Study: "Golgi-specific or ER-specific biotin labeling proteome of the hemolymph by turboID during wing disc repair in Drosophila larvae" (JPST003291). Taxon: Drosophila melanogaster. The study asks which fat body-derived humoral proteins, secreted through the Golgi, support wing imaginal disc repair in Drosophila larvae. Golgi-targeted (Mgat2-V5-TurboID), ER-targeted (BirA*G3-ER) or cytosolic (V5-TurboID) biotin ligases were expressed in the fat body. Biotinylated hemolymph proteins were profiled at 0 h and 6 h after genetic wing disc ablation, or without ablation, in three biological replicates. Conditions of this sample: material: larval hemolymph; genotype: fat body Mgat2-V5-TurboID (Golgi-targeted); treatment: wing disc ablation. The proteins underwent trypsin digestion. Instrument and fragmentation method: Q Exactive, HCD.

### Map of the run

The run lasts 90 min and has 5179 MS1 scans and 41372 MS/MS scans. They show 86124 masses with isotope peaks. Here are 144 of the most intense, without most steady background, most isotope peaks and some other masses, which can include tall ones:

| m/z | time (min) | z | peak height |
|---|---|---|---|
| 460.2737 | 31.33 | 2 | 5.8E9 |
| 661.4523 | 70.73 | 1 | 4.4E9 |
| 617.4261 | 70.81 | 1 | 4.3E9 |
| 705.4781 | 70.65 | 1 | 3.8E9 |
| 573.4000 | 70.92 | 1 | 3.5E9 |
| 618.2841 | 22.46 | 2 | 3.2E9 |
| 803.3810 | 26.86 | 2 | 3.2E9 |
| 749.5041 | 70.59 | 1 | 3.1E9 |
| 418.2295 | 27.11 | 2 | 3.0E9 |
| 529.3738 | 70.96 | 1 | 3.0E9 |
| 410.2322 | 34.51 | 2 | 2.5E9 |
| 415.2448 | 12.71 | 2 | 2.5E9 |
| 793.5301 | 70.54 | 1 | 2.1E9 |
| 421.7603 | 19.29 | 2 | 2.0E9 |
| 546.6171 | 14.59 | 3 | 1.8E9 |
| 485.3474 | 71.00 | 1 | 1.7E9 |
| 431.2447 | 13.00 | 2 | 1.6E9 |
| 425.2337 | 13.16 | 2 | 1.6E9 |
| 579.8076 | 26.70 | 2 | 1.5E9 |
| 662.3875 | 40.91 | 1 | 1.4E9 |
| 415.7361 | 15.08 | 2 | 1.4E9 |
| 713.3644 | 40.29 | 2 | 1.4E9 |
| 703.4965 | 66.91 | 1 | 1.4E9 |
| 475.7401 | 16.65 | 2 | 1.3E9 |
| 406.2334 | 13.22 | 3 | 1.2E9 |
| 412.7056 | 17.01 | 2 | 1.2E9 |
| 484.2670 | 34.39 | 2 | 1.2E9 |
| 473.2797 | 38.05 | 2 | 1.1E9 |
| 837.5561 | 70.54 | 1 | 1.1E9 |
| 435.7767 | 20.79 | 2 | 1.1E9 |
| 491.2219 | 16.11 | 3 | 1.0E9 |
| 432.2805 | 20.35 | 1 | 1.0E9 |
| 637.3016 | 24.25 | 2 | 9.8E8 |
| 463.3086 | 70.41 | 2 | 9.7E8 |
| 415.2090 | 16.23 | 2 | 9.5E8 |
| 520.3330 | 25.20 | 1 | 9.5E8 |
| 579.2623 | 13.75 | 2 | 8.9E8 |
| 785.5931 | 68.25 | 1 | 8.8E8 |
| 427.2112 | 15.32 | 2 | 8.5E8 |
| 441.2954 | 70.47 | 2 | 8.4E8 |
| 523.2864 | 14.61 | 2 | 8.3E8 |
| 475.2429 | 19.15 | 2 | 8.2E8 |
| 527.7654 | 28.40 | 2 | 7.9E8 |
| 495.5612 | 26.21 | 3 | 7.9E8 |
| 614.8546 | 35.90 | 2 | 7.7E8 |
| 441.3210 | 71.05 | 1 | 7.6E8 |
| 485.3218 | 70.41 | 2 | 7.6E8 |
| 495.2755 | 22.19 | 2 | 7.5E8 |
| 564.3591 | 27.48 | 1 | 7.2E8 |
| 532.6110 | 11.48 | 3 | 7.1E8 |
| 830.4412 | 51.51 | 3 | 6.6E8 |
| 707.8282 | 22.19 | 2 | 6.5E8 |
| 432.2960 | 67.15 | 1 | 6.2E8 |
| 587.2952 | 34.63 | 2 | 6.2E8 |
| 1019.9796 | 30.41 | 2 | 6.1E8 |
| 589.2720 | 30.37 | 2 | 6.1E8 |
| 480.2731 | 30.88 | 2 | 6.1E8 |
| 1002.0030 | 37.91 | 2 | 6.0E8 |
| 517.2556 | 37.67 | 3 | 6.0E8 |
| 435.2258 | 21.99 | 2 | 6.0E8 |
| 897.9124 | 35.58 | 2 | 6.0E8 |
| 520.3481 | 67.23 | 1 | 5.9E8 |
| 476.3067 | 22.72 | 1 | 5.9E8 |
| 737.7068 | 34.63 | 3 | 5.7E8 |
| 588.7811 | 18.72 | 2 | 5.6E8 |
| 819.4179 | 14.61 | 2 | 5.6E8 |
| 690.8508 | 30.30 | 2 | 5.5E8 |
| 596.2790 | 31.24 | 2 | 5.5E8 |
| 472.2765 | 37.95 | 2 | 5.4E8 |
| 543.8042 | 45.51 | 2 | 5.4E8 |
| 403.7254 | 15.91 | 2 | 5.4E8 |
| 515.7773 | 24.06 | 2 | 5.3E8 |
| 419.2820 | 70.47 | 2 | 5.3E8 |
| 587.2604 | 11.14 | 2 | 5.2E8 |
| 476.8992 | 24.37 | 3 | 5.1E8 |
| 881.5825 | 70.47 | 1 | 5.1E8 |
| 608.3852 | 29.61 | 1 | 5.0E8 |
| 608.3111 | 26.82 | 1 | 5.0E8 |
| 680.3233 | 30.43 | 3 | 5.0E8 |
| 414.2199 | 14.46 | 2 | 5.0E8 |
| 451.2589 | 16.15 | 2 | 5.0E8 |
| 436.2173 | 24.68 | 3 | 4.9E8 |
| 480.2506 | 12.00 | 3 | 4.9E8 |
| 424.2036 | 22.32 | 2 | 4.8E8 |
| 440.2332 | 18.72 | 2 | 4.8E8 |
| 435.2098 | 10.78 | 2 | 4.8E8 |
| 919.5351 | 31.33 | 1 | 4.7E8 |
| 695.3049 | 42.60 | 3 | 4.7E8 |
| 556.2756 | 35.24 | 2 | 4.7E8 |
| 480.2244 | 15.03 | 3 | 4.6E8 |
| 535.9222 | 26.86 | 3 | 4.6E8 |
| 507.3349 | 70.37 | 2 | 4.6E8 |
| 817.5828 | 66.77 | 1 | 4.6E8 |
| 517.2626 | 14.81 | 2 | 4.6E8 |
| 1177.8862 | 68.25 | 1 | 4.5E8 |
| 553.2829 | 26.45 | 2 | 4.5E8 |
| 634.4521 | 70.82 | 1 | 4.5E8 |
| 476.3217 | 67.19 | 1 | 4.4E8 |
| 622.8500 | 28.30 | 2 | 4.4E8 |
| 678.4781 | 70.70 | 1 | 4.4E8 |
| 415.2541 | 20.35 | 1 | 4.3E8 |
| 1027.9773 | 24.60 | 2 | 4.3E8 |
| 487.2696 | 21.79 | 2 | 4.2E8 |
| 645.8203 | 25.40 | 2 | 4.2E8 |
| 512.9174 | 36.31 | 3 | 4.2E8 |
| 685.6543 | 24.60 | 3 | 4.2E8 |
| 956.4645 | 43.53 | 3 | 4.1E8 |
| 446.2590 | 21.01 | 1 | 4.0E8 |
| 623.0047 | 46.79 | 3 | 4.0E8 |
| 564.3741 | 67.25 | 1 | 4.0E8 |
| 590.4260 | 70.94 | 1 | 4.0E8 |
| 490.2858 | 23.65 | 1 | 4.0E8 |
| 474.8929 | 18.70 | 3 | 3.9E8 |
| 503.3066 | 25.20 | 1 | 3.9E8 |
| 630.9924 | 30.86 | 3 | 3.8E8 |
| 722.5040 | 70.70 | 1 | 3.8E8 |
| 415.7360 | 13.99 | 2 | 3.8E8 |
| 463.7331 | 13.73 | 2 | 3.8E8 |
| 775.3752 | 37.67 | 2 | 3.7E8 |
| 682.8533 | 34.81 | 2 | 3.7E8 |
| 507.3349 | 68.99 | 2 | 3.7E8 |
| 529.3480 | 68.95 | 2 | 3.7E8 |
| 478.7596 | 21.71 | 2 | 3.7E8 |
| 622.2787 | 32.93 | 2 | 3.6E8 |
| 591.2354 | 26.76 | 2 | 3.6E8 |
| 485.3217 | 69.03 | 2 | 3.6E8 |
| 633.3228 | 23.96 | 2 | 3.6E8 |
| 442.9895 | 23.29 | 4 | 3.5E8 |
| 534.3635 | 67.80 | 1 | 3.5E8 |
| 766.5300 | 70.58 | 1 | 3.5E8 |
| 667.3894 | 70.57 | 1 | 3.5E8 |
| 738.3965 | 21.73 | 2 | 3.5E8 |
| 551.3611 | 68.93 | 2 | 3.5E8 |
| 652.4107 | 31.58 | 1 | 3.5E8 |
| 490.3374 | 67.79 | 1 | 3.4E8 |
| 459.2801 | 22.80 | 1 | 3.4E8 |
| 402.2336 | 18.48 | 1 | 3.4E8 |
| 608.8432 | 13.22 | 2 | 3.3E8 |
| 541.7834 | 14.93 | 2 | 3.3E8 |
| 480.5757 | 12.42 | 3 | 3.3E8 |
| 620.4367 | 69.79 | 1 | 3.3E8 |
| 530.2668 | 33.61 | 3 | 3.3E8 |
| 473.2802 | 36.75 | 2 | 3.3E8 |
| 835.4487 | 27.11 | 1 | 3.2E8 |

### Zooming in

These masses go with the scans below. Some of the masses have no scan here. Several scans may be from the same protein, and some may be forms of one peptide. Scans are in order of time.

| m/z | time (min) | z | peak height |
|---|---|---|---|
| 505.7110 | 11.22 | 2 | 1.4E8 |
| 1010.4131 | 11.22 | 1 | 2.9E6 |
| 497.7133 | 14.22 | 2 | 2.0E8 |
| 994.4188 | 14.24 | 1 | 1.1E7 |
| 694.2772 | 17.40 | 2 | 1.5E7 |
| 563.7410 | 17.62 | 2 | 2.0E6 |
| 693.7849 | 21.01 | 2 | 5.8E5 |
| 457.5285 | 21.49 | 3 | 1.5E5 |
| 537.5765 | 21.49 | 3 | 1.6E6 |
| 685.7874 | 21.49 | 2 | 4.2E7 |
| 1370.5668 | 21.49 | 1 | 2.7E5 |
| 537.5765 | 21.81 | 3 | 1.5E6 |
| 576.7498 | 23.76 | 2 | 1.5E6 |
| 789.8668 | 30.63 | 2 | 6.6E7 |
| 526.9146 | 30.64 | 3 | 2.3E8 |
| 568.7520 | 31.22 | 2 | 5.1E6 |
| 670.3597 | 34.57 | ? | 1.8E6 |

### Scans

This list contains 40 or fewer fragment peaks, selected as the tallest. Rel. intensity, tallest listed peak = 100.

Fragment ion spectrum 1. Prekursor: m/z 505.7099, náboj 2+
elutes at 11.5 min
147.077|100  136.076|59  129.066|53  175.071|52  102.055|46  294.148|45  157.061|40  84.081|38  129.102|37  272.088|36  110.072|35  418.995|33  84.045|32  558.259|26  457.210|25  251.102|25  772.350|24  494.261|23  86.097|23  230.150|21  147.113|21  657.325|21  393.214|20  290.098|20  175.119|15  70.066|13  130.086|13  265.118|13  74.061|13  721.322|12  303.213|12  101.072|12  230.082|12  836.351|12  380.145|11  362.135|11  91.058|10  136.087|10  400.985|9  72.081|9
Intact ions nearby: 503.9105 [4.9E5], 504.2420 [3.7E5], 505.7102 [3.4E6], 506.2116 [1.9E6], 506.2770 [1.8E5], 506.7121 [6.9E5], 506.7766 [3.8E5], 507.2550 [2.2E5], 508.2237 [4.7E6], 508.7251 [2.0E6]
Peptide call: SSDYTYM(+15.99)K [99%]
Peaks accounted for: 74.061: imm. T, 84.081: imm. K-17, 129.102: y1-18, 130.086: y1-17, 136.076: imm. Y, 147.077: a2, 147.113: y1, 157.061: b2-18, 175.071: b2, 230.150: y2-64, 265.118: internal YT, 272.088: b3-18, 290.098: b3, 294.148: y2, 362.135: internal DYT-18, 380.145: internal DYT, 393.214: y3-64, 457.210: y3, 494.261: y4-64, 558.259: y4, 657.325: y5-64, 721.322: y5, 772.350: y6-64, 836.351: y6

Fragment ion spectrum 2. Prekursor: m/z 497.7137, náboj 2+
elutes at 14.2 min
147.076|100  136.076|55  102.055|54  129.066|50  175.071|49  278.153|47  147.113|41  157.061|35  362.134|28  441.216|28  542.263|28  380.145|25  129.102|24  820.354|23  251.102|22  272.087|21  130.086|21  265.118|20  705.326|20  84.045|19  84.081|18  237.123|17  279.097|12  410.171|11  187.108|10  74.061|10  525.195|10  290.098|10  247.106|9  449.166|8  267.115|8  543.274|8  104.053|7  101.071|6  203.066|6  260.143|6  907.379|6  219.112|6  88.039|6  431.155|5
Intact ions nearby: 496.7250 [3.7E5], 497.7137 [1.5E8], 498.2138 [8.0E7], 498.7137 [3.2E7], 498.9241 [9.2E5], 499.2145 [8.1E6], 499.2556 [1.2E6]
Compared with scan 1, this peptide measures about 15.99 Da lighter. The peaks in common include scan 1's b2, b3 and y1. Moved by the same mass: that scan's y2 to 278.153, y3 to 441.216, y4 to 542.263, y5 to 705.326, y6 to 820.354.
Peptide call: SSDYTYMK [99%]
Peaks accounted for: 74.061: imm. T, 84.081: imm. K-17, 88.039: imm. D, 104.053: imm. M, 129.102: y1-18, 130.086: y1-17, 136.076: imm. Y, 147.076: a2, 147.113: y1, 157.061: b2-18, 175.071: b2, 203.066: internal SD, 237.123: internal YT-28, 247.106: internal YT-18, 251.102: internal DY-28, 260.143: y2-18, 265.118: internal YT, 272.087: b3-18, 278.153: y2, 279.097: internal DY, 290.098: b3, 362.134: internal DYT-18, 380.145: internal DYT, 441.216: y3, 542.263: y4, 705.326: y5, 820.354: y6, 907.379: y7

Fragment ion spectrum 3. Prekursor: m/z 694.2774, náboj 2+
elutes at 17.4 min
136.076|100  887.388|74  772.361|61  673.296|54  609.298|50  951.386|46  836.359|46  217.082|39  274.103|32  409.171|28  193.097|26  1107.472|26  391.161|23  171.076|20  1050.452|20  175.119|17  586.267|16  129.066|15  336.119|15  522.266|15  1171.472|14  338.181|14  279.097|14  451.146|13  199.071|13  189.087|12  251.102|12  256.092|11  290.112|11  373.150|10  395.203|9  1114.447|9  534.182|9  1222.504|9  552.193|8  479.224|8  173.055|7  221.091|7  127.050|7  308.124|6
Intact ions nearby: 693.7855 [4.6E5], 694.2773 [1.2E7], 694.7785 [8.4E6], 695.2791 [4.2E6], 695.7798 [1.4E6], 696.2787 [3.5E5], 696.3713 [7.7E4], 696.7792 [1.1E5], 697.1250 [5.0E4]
Peptide call: TN(+0.98)GYDYSTM(+15.99)YR [98%]
Peaks accounted for: 136.076: imm. Y, 173.055: internal N(+0.98)G, 175.119: y1, 189.087: a2, 193.097: internal GY-28, 199.071: b2-18, 217.082: b2, 221.091: internal GY, 251.102: internal YS, 256.092: b3-18, 274.103: b3, 279.097: internal YD, 336.119: internal N(+0.98)GY, 338.181: y2, 451.146: internal N(+0.98)GYD, 522.266: y4-64, 534.182: b5-18, 552.193: b5, 586.267: y4, 609.298: y5-64, 673.296: y5, 772.361: y6-64, 836.359: y6, 887.388: y7-64, 951.386: y7, 1050.452: y8-64, 1107.472: y9-64, 1114.447: y8, 1171.472: y9, 1222.504: y10-64

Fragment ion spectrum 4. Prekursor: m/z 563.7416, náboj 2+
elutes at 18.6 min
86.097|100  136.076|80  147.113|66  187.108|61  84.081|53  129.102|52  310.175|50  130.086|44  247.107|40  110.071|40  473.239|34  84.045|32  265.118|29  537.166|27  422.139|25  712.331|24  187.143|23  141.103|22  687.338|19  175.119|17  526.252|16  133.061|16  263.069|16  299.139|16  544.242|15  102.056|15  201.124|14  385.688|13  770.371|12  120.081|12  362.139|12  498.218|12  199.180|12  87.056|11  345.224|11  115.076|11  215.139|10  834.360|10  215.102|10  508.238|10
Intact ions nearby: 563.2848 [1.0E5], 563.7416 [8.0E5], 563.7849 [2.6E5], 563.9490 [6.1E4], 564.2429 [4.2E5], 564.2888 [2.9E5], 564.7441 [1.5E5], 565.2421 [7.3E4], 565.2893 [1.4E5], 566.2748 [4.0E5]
Peptide call: EYM(+15.99)DVYYK [99%]
Peaks accounted for: 84.045: imm. E-18, 84.081: imm. K-17, 102.056: a1, 129.102: y1-18, 130.086: y1-17, 136.076: imm. Y, 147.113: y1, 265.118: a2, 310.175: y2, 362.139: internal M(+15.99)DV, 422.139: b3-18, 473.239: y3, 537.166: b4-18, 687.338: y5, 770.371: y6-64

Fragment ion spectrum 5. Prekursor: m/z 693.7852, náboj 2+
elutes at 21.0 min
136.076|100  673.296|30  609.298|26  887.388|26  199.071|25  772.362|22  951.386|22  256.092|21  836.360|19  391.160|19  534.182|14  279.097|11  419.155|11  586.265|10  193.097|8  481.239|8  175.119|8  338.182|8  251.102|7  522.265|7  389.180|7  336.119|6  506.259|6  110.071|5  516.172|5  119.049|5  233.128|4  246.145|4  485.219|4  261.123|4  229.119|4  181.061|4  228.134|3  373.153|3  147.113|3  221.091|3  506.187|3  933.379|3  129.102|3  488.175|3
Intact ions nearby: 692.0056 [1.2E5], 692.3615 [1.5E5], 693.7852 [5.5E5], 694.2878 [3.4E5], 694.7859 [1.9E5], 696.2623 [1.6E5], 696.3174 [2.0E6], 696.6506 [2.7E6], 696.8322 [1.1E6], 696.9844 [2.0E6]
Compared with scan 3, the neutral mass is about 0.98 Da lighter. Recurring here: that scan's y1, y2, y4, y5, y6 and y7.
Peptide call: TNGYDYSTM(+15.99)YR [99%]
Peaks accounted for: 136.076: imm. Y, 175.119: y1, 193.097: internal GY-28, 199.071: b2-17, 221.091: internal GY, 251.102: internal YS, 256.092: b3-17, 279.097: internal YD, 336.119: internal GYD, 338.182: y2, 419.155: b4-17, 485.219: y3, 522.265: y4-64, 534.182: b5-17, 586.265: y4, 609.298: y5-64, 673.296: y5, 772.362: y6-64, 836.360: y6, 887.388: y7-64, 933.379: y7-18, 951.386: y7

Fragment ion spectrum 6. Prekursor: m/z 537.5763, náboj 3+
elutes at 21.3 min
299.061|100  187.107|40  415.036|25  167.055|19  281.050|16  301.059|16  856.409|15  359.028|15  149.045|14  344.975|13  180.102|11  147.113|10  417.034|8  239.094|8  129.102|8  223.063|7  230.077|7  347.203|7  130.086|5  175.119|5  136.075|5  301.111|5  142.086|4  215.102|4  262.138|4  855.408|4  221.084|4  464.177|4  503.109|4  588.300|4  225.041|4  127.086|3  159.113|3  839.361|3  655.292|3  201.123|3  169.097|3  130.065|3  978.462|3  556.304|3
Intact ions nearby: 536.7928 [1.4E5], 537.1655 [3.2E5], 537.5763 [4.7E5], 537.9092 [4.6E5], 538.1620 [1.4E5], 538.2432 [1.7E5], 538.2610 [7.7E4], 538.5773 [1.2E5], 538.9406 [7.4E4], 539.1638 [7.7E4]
Peptide call: LM(+15.99)GLGEHW(+15.99)YTEDK [40%]
Peaks accounted for: 129.102: y1-18, 130.086: y1-17, 136.075: imm. Y, 147.113: y1, 262.138: y2, 655.292: y5, 839.361: y6-18

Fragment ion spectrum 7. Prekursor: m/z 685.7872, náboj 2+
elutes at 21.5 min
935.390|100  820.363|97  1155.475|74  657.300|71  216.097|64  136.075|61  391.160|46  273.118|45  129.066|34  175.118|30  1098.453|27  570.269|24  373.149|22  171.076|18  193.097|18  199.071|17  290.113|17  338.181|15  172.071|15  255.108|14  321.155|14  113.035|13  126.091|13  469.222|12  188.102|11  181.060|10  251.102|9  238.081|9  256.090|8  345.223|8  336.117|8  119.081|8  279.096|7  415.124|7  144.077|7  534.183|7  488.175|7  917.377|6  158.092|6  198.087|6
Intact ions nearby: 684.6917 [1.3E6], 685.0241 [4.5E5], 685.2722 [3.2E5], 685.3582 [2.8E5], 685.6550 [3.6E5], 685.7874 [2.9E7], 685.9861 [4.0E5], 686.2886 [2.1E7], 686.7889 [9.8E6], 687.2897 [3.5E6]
Compared with scan 5, the neutral mass is about 16.00 Da lighter. Recurring here: scan 5's y1 and y2. Moved by the same mass: scan 5's y3 to 469.222, y4 to 570.269, y5 to 657.300, y6 to 820.363, y7 to 935.390.
Peptide call: TNGYDYSTMYR [99%]
Peaks accounted for: 136.075: imm. Y, 144.077: internal NG-28, 158.092: y1-17, 172.071: internal NG, 175.118: y1, 188.102: a2, 198.087: b2-18, 199.071: b2-17, 216.097: b2, 251.102: internal YS, 255.108: b3-18, 256.090: b3-17, 273.118: b3, 279.096: internal YD, 321.155: y2-17, 336.117: internal GYD, 338.181: y2, 469.222: y3, 534.183: b5-17, 570.269: y4, 657.300: y5, 820.363: y6, 917.377: y7-18, 935.390: y7, 1098.453: y8, 1155.475: y9

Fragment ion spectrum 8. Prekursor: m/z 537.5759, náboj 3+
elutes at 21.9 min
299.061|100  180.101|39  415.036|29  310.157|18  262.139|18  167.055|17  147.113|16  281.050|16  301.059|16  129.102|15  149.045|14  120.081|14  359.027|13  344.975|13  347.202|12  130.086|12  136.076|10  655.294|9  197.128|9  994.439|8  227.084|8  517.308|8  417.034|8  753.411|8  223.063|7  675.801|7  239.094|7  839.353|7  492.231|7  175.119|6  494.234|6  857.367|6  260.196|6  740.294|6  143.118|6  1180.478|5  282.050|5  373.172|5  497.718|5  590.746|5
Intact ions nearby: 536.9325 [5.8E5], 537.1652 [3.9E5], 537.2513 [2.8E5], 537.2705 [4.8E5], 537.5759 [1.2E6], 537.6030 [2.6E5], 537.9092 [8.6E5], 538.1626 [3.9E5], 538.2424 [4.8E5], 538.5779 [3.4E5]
Peptide call: LM(+15.99)GLGEHW(+15.99)YTEDK [75%]
Peaks accounted for: 129.102: y1-18, 130.086: y1-17, 136.076: imm. Y, 147.113: y1, 197.128: b2-64, 262.139: y2, 373.172: y3-18, 492.231: y4, 497.718: y7^2+, 590.746: y9^2+, 655.294: y5, 675.801: y11^2+, 839.353: y6-18, 857.367: y6, 994.439: y7, 1180.478: y9

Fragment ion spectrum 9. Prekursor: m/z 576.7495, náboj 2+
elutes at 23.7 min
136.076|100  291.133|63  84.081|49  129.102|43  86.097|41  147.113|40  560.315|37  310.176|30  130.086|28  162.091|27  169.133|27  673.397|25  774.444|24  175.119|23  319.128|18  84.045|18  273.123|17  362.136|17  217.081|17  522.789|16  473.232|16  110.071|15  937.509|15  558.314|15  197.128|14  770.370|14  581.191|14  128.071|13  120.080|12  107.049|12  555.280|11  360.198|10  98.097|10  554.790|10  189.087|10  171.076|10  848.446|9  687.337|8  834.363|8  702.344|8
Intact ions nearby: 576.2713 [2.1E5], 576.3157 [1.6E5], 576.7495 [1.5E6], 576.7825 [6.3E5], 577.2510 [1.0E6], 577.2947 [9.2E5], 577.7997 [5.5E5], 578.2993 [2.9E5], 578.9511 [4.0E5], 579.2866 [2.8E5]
Relative to scan 4, this peptide measures about 26.02 Da heavier. Recurring here: that scan's y1, y2 and y5.
Peptide call: (+26.02)-EYM(+15.99)DVYYK [90%]
Peaks accounted for: 84.045: imm. E-18, 84.081: imm. K-17, 128.071: a1, 129.102: y1-18, 130.086: y1-17, 136.076: imm. Y, 147.113: y1, 291.133: a2, 310.176: y2, 319.128: b2, 362.136: internal M(+15.99)DV, 555.280: y4-17, 581.191: b4, 687.337: y5, 770.370: y6-64, 834.363: y6

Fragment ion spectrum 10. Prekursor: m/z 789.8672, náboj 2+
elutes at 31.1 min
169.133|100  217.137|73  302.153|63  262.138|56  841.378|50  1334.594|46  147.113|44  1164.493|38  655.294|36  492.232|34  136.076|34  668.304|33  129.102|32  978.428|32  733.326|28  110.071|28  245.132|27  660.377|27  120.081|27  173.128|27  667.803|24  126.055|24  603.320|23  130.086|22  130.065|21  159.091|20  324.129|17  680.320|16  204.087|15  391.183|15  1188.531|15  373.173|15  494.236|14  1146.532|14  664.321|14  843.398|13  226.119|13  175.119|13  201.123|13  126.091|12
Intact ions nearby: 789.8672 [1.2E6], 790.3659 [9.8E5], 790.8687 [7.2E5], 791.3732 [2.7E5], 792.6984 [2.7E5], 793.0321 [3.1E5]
Peptide call: LMGLGEHWYTEDK [99%]
Peaks accounted for: 110.071: imm. H, 129.102: y1-18, 130.086: y1-17, 136.076: imm. Y, 147.113: y1, 159.091: imm. W, 217.137: a2, 245.132: b2, 262.138: y2, 302.153: b3, 324.129: internal GEH, 373.173: y3-18, 391.183: y3, 492.232: y4, 655.294: y5, 667.803: y11^2+, 668.304: y11^2+ 13C, 733.326: y12^2+, 841.378: y6, 978.428: y7, 1164.493: y9, 1334.594: y11

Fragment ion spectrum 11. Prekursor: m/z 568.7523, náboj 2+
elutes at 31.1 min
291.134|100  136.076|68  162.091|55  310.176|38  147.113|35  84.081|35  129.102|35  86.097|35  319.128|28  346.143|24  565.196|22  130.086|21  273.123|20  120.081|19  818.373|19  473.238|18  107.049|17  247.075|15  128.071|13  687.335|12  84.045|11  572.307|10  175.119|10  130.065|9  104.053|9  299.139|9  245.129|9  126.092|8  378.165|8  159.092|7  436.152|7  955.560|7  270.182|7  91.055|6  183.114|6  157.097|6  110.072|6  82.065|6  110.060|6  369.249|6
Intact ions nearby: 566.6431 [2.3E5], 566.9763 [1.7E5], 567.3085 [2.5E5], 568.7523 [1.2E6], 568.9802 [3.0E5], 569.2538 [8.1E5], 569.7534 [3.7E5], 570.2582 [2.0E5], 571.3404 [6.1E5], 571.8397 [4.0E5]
Relative to scan 9, this peptide measures about 15.99 Da lighter. Shared peaks include scan 9's b2, y1, y2 and y5. Shifted by that mass: scan 9's b4 to 565.196, y6 to 818.373.
Peptide call: (+26.02)-EYMDVYYK [90%]
Peaks accounted for: 84.045: imm. E-18, 84.081: imm. K-17, 104.053: imm. M, 128.071: a1, 129.102: y1-18, 130.086: y1-17, 136.076: imm. Y, 147.113: y1, 247.075: internal MD, 291.134: a2, 310.176: y2, 319.128: b2, 346.143: internal MDV, 378.165: internal DVY, 473.238: y3, 565.196: b4, 572.307: y4, 687.335: y5, 818.373: y6

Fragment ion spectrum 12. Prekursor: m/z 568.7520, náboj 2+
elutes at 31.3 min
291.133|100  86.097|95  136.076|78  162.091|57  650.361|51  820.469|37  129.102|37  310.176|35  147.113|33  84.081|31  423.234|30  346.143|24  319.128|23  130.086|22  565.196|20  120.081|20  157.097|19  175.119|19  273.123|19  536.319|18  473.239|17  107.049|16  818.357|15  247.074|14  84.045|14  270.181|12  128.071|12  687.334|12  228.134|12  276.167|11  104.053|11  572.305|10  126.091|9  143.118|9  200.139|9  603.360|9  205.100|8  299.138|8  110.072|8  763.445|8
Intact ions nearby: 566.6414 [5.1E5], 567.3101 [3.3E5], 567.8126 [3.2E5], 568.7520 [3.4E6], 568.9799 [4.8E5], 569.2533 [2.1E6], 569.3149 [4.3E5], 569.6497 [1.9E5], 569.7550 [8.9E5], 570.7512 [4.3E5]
Same precursor as scan 11 and at about the same time. Recurring here: scan 11's b2, b4, y1, y2, y3, y4 and y5.
Peptide call: (+26.02)-EYMDVYYK [90%]
Peaks accounted for: 84.045: imm. E-18, 84.081: imm. K-17, 104.053: imm. M, 128.071: a1, 129.102: y1-18, 130.086: y1-17, 136.076: imm. Y, 147.113: y1, 291.133: a2, 310.176: y2, 319.128: b2, 346.143: internal MDV, 473.239: y3, 565.196: b4, 572.305: y4, 687.334: y5

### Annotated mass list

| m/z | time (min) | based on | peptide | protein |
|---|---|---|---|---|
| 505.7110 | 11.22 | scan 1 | SSDYTYM(+15.99)K | Lsp1beta |
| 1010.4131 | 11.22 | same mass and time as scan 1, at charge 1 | SSDYTYM(+15.99)K | Lsp1beta |
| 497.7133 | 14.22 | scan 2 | SSDYTYMK | Lsp1beta |
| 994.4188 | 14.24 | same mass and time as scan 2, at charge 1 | SSDYTYMK | Lsp1beta |
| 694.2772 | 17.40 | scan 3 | TN(+0.98)GYDYSTM(+15.99)YR | Lsp1beta |
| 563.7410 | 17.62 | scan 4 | EYM(+15.99)DVYYK | Lsp1beta |
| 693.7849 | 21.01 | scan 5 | TNGYDYSTM(+15.99)YR | Lsp1beta |
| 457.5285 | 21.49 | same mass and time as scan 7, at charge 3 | TNGYDYSTMYR | Lsp1beta |
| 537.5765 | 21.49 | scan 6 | LM(+15.99)GLGEHW(+15.99)YTEDK (only a guess) | Lsp1beta, if the peptide is right |
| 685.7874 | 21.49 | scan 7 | TNGYDYSTMYR | Lsp1beta |
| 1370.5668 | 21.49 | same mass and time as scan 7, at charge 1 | TNGYDYSTMYR | Lsp1beta |
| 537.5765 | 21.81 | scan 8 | LM(+15.99)GLGEHW(+15.99)YTEDK (uncertain) | Lsp1beta, if the peptide is right |
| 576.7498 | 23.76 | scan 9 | (+26.02)-EYM(+15.99)DVYYK | Lsp1beta |
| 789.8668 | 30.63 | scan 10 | LMGLGEHWYTEDK | Lsp1beta |
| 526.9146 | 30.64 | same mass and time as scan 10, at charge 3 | LMGLGEHWYTEDK | Lsp1beta |
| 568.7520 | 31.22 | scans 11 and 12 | (+26.02)-EYMDVYYK | Lsp1beta |
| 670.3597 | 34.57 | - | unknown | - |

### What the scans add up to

- Scans 1, 2, 3, 4, 5, 7, 9, 10, 11 and 12: 4 peptides of Larval serum protein 1 beta chain (Lsp1beta, P11996). These scans cover residues 194-220 and 230-242 of its 789 residues. Scans 6 and 8 may belong here too.